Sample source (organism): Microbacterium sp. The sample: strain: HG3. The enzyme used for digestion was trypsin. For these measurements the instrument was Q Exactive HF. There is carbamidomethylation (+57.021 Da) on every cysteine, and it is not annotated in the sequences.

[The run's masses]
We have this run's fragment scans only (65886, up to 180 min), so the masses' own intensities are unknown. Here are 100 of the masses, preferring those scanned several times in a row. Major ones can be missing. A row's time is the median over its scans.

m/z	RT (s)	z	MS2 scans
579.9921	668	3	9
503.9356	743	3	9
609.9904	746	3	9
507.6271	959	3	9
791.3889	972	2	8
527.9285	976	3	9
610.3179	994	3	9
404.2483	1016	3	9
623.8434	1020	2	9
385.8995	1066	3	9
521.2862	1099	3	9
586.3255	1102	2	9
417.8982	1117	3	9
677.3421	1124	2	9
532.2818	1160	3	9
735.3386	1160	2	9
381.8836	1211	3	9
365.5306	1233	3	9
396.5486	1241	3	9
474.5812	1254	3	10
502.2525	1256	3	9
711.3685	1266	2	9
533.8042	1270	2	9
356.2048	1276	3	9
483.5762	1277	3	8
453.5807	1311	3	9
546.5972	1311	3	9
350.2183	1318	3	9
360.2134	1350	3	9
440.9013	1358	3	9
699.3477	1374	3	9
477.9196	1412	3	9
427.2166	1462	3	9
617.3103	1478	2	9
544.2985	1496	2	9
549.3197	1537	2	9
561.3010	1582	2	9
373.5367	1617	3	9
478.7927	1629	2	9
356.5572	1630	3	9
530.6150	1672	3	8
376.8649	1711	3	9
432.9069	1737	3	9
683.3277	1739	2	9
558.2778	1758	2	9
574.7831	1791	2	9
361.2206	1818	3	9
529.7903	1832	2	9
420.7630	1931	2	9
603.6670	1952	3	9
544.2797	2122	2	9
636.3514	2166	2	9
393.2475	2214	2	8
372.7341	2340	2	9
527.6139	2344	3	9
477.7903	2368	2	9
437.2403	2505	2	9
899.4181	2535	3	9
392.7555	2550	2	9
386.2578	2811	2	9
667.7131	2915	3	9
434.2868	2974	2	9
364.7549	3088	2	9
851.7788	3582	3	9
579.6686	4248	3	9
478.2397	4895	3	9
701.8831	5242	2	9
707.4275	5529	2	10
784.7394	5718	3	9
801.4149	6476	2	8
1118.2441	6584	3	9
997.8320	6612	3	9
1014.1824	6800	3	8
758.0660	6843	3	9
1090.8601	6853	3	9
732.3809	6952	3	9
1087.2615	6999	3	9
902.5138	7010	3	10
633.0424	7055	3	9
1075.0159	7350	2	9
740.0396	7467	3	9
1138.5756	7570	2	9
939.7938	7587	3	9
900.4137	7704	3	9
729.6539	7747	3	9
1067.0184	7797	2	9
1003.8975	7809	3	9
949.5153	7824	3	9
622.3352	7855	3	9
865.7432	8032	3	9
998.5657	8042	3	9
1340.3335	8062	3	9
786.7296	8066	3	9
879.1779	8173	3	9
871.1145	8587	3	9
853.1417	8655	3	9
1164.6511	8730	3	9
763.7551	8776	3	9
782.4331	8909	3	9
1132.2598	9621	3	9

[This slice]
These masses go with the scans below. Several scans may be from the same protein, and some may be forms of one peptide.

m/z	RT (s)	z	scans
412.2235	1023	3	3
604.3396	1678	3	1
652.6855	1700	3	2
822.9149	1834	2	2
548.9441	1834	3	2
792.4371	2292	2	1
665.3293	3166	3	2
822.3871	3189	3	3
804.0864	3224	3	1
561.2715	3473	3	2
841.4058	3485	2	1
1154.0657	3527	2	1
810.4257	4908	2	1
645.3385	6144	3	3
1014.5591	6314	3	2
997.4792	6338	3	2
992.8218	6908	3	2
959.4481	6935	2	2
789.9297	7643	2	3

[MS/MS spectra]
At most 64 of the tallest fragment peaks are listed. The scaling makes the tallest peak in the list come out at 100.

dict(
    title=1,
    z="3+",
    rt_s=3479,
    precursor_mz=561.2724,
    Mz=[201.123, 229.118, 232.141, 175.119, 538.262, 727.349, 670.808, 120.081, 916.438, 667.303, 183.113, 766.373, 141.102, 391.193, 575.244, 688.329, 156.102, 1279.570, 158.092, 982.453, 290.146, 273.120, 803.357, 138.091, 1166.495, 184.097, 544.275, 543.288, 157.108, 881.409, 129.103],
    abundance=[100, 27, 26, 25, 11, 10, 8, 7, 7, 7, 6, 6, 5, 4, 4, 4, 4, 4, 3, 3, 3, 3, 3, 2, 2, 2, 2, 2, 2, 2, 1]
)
Identified fragments:
y1: 175.12
y2: 290.15
y3: 391.19
y4: 538.26
y5: 667.30
y6: 766.37
y7: 881.41
y8: 982.45
y11²⁺: 670.81
y12²⁺: 727.35
b2: 229.12
b8: 916.44
y1-H2O: 157.11
y1-NH3: 158.09
y2-NH3: 273.12
b12-NH3²⁺: 688.33
a2: 201.12
immonium F: 120.08
Leading candidate: DLLSDRTDVEFTDR
Match confidence: 99%

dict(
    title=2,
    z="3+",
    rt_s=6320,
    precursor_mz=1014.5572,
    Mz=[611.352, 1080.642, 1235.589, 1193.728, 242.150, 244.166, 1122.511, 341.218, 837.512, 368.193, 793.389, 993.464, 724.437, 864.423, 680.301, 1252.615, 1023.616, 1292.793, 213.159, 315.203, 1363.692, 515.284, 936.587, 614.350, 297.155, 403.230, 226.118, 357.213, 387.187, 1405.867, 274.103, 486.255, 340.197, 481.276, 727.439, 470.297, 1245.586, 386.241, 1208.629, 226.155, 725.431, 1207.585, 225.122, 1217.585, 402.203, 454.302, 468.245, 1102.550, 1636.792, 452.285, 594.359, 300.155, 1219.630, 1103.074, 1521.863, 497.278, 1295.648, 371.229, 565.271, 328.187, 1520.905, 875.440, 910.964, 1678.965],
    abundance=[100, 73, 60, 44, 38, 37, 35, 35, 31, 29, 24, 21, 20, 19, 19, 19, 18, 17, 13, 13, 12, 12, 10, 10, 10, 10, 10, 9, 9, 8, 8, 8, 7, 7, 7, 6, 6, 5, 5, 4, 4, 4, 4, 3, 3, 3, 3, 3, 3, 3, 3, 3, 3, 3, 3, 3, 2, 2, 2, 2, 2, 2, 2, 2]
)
Identified fragments:
y2: 244.17
y3: 315.20
y4: 386.24
y7: 611.35
y8: 724.44
y9: 837.51
y10: 936.59
y11: 1023.62
y12: 1080.64
y13: 1193.73
y14: 1292.79
y15: 1405.87
y16: 1520.91
y18: 1678.97
b5: 565.27
b6: 680.30
b7: 793.39
b8: 864.42
b9: 993.46
b10: 1122.51
b11: 1235.59
b12: 1363.69
b15: 1636.79
b16²⁺: 875.44
b21²⁺: 1103.07
y2-H2O: 226.16
y6-NH3: 497.28
b11-H2O: 1217.59
internal-LV: 213.16
internal-PGA: 226.12
internal-SAD: 274.10
internal-PGAA: 297.16
internal-DIA: 300.16
internal-DLV: 328.19
internal-VIGS: 357.21
internal-PGAAA: 368.19
internal-ELK: 371.23
internal-SADL: 387.19
Leading candidate: ASSRYDIAEELKSADLVIGSVLIPGAAAPK
Match confidence: 99%

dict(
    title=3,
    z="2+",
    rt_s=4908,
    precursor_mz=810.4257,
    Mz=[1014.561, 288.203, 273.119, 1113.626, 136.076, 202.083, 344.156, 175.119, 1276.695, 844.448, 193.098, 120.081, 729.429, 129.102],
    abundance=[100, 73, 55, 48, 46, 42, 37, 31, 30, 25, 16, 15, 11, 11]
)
Identified fragments:
y1: 175.12
y2: 288.20
y7: 729.43
y8: 844.45
y10: 1014.56
y11: 1113.63
y12: 1276.70
b2: 202.08
b3: 273.12
b4: 344.16
immonium Y: 136.08
Leading candidate: SNAAYVGIDAAIADIR
Match confidence: 99%
Source protein: ATPase AAA (MLI01_19150, A0A4Y4B9E2, Microbacterium maritypicum)

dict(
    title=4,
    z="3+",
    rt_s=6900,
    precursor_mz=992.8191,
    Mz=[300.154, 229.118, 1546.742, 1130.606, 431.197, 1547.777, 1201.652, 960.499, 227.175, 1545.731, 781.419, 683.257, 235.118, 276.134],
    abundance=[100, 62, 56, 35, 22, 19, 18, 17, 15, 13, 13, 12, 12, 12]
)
Identified fragments:
y14: 1545.73
b2: 229.12
b3: 300.15
b4: 431.20
internal-PH: 235.12
internal-FQ: 276.13
y14+i: 1546.74
Leading candidate: DIAMVFQNYALYPHMTVAENMGFALK with an M+2 precursor
Match confidence: 50%
Could also be: DIAMVFQNYALYPHMTVAEN[+0.9840]MGFALK with an M+1 precursor (prob. 10%)
A deamidated peptide is hard to tell from a heavier isotope of the unmodified one.
Source protein: Sn-glycerol-3-phosphate ABC transporter ATP-binding protein UgpC (ugpC, A0ACD4B422, Microbacterium maritypicum), if the peptide is right

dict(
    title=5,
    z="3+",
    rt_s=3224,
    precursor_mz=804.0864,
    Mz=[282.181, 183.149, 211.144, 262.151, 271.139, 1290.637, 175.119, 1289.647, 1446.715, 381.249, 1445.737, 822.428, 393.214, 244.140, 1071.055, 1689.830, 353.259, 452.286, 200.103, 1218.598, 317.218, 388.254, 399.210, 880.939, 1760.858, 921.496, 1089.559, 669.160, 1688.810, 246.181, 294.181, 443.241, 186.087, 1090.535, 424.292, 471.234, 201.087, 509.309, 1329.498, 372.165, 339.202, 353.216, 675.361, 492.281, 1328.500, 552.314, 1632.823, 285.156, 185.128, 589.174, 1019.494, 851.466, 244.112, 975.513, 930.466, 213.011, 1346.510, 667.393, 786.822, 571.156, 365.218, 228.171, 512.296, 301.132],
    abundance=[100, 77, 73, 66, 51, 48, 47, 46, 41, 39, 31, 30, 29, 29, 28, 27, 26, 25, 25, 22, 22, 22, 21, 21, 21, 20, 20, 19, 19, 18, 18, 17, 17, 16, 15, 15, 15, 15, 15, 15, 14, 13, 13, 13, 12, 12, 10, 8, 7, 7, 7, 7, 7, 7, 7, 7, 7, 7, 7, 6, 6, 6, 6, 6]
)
Identified fragments:
y2: 246.18
y3: 317.22
y4: 388.25
y9: 975.51
y10: 1089.56
y11: 1218.60
y12: 1289.65
y14: 1445.74
y16: 1688.81
b3: 271.14
b6: 552.31
y2-H2O: 228.17
Leading candidate: AAQPLAVAGWGVAENSENKEAAVK
Match confidence: 90%
Source protein: Sugar ABC transporter substrate-binding protein (F6W70_01485, A0AAD3ZYM7, Microbacterium maritypicum)

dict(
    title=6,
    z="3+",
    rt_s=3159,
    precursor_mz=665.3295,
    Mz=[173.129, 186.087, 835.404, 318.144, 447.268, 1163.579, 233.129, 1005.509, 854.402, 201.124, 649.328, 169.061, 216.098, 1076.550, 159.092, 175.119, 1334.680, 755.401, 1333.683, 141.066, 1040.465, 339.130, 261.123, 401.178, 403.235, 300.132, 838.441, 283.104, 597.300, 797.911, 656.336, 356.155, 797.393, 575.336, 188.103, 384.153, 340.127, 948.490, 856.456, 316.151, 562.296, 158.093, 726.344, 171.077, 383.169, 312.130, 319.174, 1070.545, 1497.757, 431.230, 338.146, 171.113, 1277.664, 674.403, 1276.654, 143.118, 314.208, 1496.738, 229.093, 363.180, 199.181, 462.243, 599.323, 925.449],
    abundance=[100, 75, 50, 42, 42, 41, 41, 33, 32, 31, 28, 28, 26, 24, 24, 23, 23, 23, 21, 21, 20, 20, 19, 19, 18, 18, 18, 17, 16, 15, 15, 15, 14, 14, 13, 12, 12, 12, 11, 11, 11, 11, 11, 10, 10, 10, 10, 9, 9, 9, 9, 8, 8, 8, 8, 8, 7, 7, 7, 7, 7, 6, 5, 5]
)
Identified fragments:
y1: 175.12
y3: 319.17
y4: 447.27
y5: 562.30
y6: 649.33
y7: 835.40
y8: 948.49
y9: 1005.51
y10: 1076.55
y11: 1163.58
y12: 1276.65
y13: 1333.68
y14: 1496.74
y15²⁺: 797.39
b2: 186.09
b3: 300.13
b4: 401.18
b2-NH3: 169.06
b3-NH3: 283.10
b4-H2O: 383.17
b4-NH3: 384.15
a2: 158.09
internal-GL-CO: 143.12
internal-GL: 171.11
internal-LS-CO: 173.13
internal-NT-CO: 188.10
internal-LS: 201.12
internal-NT: 216.10
internal-NN: 229.09
internal-PY-CO: 233.13
internal-PY: 261.12
internal-PYG: 318.14
internal-PYGL: 431.23
immonium W: 159.09
y12+i: 1277.66
y13+i: 1334.68
Leading candidate: ANNTPYGLSAGIWSDKGSR
Match confidence: 99%
Source protein: Aldehyde dehydrogenase family protein (NMQ05_07535, A0ACD4BA85, Microbacterium maritypicum)

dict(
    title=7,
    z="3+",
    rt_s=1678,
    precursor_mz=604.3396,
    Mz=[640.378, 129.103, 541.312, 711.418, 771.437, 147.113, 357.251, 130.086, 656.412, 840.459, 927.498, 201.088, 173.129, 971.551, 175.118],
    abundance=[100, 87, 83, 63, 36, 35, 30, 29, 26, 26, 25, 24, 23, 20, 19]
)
Identified fragments:
y1: 147.11
y3: 357.25
y6: 656.41
y7: 771.44
y9: 971.55
b5: 541.31
b6: 640.38
b7: 711.42
b8: 840.46
b9: 927.50
y1-H2O: 129.10
y1-NH3: 130.09
internal-AE: 201.09
Leading candidate: ARELAVAESLDNGKPIK
Match confidence: 99%
Source protein: Aldehyde dehydrogenase family protein (NMQ05_07535, A0ACD4BA85, Microbacterium maritypicum)

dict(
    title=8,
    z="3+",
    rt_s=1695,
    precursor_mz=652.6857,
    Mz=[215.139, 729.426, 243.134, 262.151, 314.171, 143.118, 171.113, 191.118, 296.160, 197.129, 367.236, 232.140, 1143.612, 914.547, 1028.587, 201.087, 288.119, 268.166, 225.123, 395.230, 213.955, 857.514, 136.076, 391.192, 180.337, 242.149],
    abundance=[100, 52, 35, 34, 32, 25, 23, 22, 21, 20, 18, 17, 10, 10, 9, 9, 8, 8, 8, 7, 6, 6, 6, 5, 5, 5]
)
Identified fragments:
y2: 262.15
y3: 391.19
y6: 729.43
y7: 857.51
y8: 914.55
y9: 1028.59
y10: 1143.61
b2: 243.13
b3: 314.17
b2-H2O: 225.12
b3-H2O: 296.16
b4-H2O: 395.23
a2: 215.14
internal-AV-CO: 143.12
internal-AV: 171.11
internal-AE: 201.09
internal-AVA: 242.15
internal-AES: 288.12
Leading candidate: ELAVAESLDNGKPIKESR
Match confidence: 99%
Source protein: Aldehyde dehydrogenase family protein (NMQ05_07535, A0ACD4BA85, Microbacterium maritypicum)

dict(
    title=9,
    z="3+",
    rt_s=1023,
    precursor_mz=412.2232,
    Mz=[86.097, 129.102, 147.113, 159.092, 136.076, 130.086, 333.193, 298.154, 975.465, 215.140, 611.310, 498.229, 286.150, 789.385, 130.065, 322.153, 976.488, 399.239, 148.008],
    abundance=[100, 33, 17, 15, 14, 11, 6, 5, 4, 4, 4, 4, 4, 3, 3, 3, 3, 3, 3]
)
Identified fragments:
y1: 147.11
y2: 333.19
b3: 399.24
b5: 611.31
y1-H2O: 129.10
y1-NH3: 130.09
a2: 215.14
internal-ER: 286.15
internal-ERPD: 498.23
immonium L/I: 86.10
immonium Y: 136.08
immonium W: 159.09
Leading candidate: LERPDKYWK
Match confidence: 99%

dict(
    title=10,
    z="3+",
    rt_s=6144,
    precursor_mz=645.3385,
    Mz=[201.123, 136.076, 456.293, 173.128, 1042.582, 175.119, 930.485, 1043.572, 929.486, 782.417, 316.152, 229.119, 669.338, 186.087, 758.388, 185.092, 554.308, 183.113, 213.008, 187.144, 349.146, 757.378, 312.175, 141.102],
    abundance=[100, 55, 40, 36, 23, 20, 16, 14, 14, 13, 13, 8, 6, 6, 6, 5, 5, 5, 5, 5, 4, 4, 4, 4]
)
Identified fragments:
y1: 175.12
y2: 312.18
y4: 554.31
y5: 669.34
y6: 782.42
y7: 929.49
y8: 1042.58
b2: 229.12
a2: 201.12
internal-GQ: 186.09
immonium Y: 136.08
y7+i: 930.49
Leading candidate: DLYGQTTILFLDEIHR
Match confidence: 99%
Source protein: ATPase AAA (MLI01_19150, A0A4Y4B9E2, Microbacterium maritypicum)

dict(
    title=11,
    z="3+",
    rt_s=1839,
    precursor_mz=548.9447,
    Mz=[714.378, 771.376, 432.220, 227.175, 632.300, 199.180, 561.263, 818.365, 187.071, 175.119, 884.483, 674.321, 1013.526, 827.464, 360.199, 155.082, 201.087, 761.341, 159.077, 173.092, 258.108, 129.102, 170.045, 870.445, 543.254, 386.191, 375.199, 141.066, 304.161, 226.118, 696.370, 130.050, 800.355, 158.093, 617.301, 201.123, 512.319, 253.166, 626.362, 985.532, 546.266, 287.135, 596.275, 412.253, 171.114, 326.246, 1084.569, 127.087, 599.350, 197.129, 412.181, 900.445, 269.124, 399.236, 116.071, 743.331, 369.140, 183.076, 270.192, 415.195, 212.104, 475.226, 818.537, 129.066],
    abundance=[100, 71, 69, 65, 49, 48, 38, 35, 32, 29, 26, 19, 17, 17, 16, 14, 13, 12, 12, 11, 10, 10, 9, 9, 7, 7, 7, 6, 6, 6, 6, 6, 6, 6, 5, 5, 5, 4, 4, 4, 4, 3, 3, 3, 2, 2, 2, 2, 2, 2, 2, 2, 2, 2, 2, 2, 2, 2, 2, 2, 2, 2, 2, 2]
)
Identified fragments:
y1: 175.12
y2: 304.16
y3: 375.20
y4: 432.22
y5: 561.26
y6: 632.30
y7: 761.34
y8: 818.37
b2: 270.19
b3: 399.24
b4: 512.32
b5: 599.35
b6: 714.38
b7: 827.46
b8: 884.48
b9: 1013.53
b10: 1084.57
y1-NH3: 158.09
y2-NH3: 287.14
y4-NH3: 415.20
y5-H2O: 543.25
y7-H2O: 743.33
y8-H2O: 800.36
b2-NH3: 253.17
b2-NH3²⁺: 127.09
b6-H2O: 696.37
a9: 985.53
internal-GA: 129.07
internal-GE-CO: 159.08
internal-IG: 171.11
internal-EA-CO: 173.09
internal-EA-H2O: 183.08
internal-GE: 187.07
internal-EA: 201.09
internal-LS: 201.12
internal-GEA: 258.11
Leading candidate: IRELSDIGEAEGAER
Match confidence: 99%
Source protein: Aldehyde dehydrogenase family protein (NMQ05_07535, A0ACD4BA85, Microbacterium maritypicum)
Likely co-fragmented peptide: LIVPGAADQGR (2+), giving b2 227.18, b3 326.25, y3 360.20, y4 475.23, y5 546.27, y6 617.30, y7 674.32, y8 771.38, y9 870.45

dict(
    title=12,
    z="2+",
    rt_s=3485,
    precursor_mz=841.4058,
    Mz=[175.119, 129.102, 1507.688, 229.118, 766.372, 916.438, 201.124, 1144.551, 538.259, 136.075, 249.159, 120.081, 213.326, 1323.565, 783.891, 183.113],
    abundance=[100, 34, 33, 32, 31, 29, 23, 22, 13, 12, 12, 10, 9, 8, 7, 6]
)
The same neutral mass as scan 1, in a different charge state and at about the same time. Shared peaks include that scan's b2, b8, y1, y4 and y6.
Identified fragments:
y1: 175.12
y4: 538.26
y6: 766.37
y13²⁺: 783.89
b2: 229.12
b8: 916.44
b10: 1144.55
b13: 1507.69
a2: 201.12
immonium F: 120.08
Leading candidate: DLLSDRTDVEFTDR
Match confidence: 90%

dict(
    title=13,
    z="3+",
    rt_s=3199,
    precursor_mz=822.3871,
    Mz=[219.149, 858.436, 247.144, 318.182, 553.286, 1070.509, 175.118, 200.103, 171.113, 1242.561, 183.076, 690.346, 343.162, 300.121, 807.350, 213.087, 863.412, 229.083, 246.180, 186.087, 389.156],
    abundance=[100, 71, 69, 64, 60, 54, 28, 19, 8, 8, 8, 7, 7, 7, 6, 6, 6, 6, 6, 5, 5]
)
Identified fragments:
y1: 175.12
y5: 553.29
y6: 690.35
y8: 858.44
y10: 1070.51
y12: 1242.56
b2: 247.14
b3: 318.18
a2: 219.15
internal-VA: 171.11
internal-DP: 213.09
internal-AVGD: 343.16
Leading candidate: FVAVGDSFTEGIGDPDPAHPGSHR
Match confidence: 90%

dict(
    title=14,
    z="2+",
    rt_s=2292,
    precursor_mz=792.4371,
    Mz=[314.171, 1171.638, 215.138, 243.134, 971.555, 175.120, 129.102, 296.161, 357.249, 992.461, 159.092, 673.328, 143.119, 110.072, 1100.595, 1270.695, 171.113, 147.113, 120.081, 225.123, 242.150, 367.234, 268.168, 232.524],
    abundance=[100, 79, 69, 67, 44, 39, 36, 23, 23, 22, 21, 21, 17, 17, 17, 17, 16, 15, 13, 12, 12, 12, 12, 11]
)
Relative to scan 7, the neutral mass is about 227.14 Da lighter. Shared peaks include that scan's y1, y3 and y9. Shifted by that mass: scan 7's b5 to 314.17 (b3 here).
Identified fragments:
y1: 147.11
y3: 357.25
y9: 971.56
y10: 1100.60
y11: 1171.64
y12: 1270.70
b2: 243.13
b3: 314.17
y1-H2O: 129.10
b2-H2O: 225.12
b3-H2O: 296.16
a2: 215.14
internal-AV-CO: 143.12
internal-AV: 171.11
internal-AVA: 242.15
Leading candidate: ELAVAESLDNGKPIK
Match confidence: 99%
Source protein: Aldehyde dehydrogenase family protein (NMQ05_07535, A0ACD4BA85, Microbacterium maritypicum)

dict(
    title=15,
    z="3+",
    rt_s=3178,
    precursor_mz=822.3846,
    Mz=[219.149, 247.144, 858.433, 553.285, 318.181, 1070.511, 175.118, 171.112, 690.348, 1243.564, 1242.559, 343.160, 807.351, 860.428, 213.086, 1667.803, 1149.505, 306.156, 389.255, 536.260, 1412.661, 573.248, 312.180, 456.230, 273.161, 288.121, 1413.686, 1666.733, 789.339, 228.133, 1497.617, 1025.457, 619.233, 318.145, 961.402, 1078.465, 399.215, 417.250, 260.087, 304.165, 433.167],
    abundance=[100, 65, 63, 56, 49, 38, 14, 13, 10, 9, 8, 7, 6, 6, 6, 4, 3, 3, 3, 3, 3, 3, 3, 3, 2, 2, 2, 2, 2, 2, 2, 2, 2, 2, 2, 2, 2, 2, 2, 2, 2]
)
Same precursor as scan 13 and at about the same time. The peaks in common include that scan's b2, b3, y1, y5, y6, y8, y10 and y12.
Identified fragments:
y1: 175.12
y2: 312.18
y3: 399.22
y4: 456.23
y5: 553.29
y6: 690.35
y8: 858.43
y10: 1070.51
y12: 1242.56
y14: 1412.66
b2: 247.14
b3: 318.18
b4: 417.25
y5-NH3: 536.26
a2: 219.15
a4: 389.26
internal-VA: 171.11
internal-DP: 213.09
internal-AVG: 228.13
internal-GDS: 260.09
internal-TEG: 288.12
internal-PAH: 306.16
internal-AVGD: 343.16
y12+i: 1243.56
Leading candidate: FVAVGDSFTEGIGDPDPAHPGSHR
Match confidence: 99%

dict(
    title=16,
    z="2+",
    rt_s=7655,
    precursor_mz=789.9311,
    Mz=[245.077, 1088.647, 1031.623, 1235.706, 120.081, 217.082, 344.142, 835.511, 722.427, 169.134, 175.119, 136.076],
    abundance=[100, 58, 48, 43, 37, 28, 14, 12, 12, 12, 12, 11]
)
Identified fragments:
y1: 175.12
y6: 722.43
y7: 835.51
y9: 1031.62
y10: 1088.65
y11: 1235.71
b2: 245.08
b3: 344.14
a2: 217.08
immonium F: 120.08
Leading candidate: DEVFGPVLSVLTFR
Match confidence: 99%
Source protein: Aldehyde dehydrogenase family protein (NMQ05_07535, A0ACD4BA85, Microbacterium maritypicum)

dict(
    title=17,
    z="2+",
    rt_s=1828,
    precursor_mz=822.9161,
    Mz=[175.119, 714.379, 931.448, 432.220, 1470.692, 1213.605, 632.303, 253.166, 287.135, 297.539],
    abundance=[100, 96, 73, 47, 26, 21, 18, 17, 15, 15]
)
Same neutral mass as scan 11, at another charge and at about the same time. Shared peaks include that scan's b6, y1, y4 and y6.
Identified fragments:
y1: 175.12
y4: 432.22
y6: 632.30
y9: 931.45
b6: 714.38
b11: 1213.61
y2-NH3: 287.14
b2-NH3: 253.17
Leading candidate: IRELSDIGEAEGAER
Match confidence: 90%
Source protein: Aldehyde dehydrogenase family protein (NMQ05_07535, A0ACD4BA85, Microbacterium maritypicum)

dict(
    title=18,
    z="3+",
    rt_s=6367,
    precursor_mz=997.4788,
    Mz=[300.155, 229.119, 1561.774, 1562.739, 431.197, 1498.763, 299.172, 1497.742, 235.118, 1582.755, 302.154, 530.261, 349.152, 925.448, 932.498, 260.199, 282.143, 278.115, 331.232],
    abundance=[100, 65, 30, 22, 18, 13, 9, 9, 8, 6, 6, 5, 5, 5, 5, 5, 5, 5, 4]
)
Identified fragments:
y2: 260.20
y3: 331.23
y8: 925.45
y14: 1561.77
b2: 229.12
b3: 300.16
b4: 431.20
b5: 530.26
b3-H2O: 282.14
internal-PH: 235.12
internal-NY: 278.12
internal-AMV: 302.15
internal-NYA: 349.15
Leading candidate: DIAMVFQNYALYPHMTVAENM[+15.9949]GFALK
Match confidence: 80%
Could also be: DIAMVFQNYALYPHM[+15.9949]TVAENMGFALK (prob. 10%)
The fragments leave the site open.
Source protein: Sn-glycerol-3-phosphate ABC transporter ATP-binding protein UgpC (ugpC, A0ACD4B422, Microbacterium maritypicum)

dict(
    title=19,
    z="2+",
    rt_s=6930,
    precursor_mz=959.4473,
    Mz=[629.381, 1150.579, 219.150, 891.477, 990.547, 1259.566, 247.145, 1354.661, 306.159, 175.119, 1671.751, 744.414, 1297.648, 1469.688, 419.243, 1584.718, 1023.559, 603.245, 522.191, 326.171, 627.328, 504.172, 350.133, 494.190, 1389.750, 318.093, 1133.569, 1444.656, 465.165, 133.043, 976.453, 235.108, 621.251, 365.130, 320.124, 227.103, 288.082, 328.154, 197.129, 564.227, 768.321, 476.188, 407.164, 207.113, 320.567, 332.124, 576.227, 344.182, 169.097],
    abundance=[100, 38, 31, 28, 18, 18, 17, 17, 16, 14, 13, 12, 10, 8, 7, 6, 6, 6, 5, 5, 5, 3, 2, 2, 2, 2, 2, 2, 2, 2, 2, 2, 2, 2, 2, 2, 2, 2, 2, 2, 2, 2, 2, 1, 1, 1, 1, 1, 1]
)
Identified fragments:
y1: 175.12
y2: 306.16
y3: 419.24
y5: 629.38
y6: 744.41
y7: 891.48
y8: 990.55
y9: 1150.58
y10: 1297.65
y11: 1354.66
y12: 1469.69
y13: 1584.72
y14: 1671.75
b2: 247.15
b5: 564.23
b6: 621.25
b7: 768.32
b6-H2O: 603.25
a2: 219.15
internal-FS-CO: 207.11
internal-FS: 235.11
internal-DDG: 288.08
internal-SDD: 318.09
internal-DGF: 320.12
internal-DPL: 326.17
internal-FSD-H2O: 332.12
internal-FSD: 350.13
internal-GFC: 365.13
internal-FSDD: 465.17
immonium C(cam): 133.04
Leading candidate: VFSDDGFCVFDPLIMR
Match confidence: 99%
Source protein: Dihydroorotase (pyrC, A0AAD3X5H9, Microbacterium maritypicum)

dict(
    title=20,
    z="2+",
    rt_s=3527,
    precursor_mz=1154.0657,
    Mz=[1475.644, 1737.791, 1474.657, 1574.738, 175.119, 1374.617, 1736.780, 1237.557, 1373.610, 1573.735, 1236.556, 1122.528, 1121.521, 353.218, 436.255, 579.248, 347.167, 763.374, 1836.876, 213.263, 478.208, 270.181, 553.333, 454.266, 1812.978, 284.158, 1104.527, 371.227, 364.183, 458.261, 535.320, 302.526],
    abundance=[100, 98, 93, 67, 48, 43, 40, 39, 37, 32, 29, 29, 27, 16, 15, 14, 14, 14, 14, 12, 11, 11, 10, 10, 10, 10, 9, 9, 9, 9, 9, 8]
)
Identified fragments:
y1: 175.12
y3: 347.17
y4: 478.21
y5: 579.25
y7: 763.37
y10: 1121.52
y11: 1236.56
y12: 1373.61
y13: 1474.66
y14: 1573.74
y15: 1736.78
b3: 270.18
b4: 371.23
b4-H2O: 353.22
b5-H2O: 454.27
b6-H2O: 553.33
internal-TVY: 364.18
y10+i: 1122.53
y11+i: 1237.56
y12+i: 1374.62
Leading candidate: LGVTTVYVTHDQTEALTMGDR
Match confidence: 99%
Source protein: Sn-glycerol-3-phosphate ABC transporter ATP-binding protein UgpC (ugpC, A0ACD4B422, Microbacterium maritypicum)

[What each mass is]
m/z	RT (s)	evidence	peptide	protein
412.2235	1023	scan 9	LERPDKYWK	-
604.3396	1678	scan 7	ARELAVAESLDNGKPIK	Aldehyde dehydrogenase family protein (A0ACD4BA85)
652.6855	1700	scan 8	ELAVAESLDNGKPIKESR	Aldehyde dehydrogenase family protein (A0ACD4BA85)
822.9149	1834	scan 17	IRELSDIGEAEGAER	Aldehyde dehydrogenase family protein (A0ACD4BA85)
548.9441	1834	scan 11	IRELSDIGEAEGAER	Aldehyde dehydrogenase family protein (A0ACD4BA85)
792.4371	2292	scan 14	ELAVAESLDNGKPIK	Aldehyde dehydrogenase family protein (A0ACD4BA85)
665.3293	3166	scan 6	ANNTPYGLSAGIWSDKGSR	Aldehyde dehydrogenase family protein (A0ACD4BA85)
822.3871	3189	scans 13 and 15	FVAVGDSFTEGIGDPDPAHPGSHR	-
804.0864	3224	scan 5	AAQPLAVAGWGVAENSENKEAAVK	Sugar ABC transporter substrate-binding protein (A0AAD3ZYM7)
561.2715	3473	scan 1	DLLSDRTDVEFTDR	-
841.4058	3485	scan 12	DLLSDRTDVEFTDR	-
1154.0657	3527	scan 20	LGVTTVYVTHDQTEALTMGDR	ugpC
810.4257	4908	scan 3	SNAAYVGIDAAIADIR	ATPase AAA (A0A4Y4B9E2)
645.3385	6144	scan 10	DLYGQTTILFLDEIHR	ATPase AAA (A0A4Y4B9E2)
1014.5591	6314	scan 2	ASSRYDIAEELKSADLVIGSVLIPGAAAPK	-
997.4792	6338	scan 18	DIAMVFQNYALYPHMTVAENM[+15.9949]GFALK (site uncertain)	ugpC
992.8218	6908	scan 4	DIAMVFQNYALYPHMTVAENMGFALK with an M+2 precursor (only a guess)	ugpC, if the peptide is right
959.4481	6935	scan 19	VFSDDGFCVFDPLIMR	pyrC
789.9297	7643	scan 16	DEVFGPVLSVLTFR	Aldehyde dehydrogenase family protein (A0ACD4BA85)

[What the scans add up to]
- Scans 3 and 10: 2 peptides of ATPase AAA (MLI01_19150, A0A4Y4B9E2, Microbacterium maritypicum). These scans cover residues 106-121 and 361-376 of its 455 residues.
- Scans 6, 7, 8, 11, 14, 16 and 17: 6 peptides of Aldehyde dehydrogenase family protein (NMQ05_07535, A0ACD4BA85, Microbacterium maritypicum). These scans cover residues 98-117, 342-356, 387-400 and 409-427 of its 480 residues.
- Scans 18 and 20: 2 peptides of Sn-glycerol-3-phosphate ABC transporter ATP-binding protein UgpC (ugpC, A0ACD4B422, Microbacterium maritypicum). These scans cover residues 78-103 and 185-205 of its 367 residues. Scan 4 may belong here too.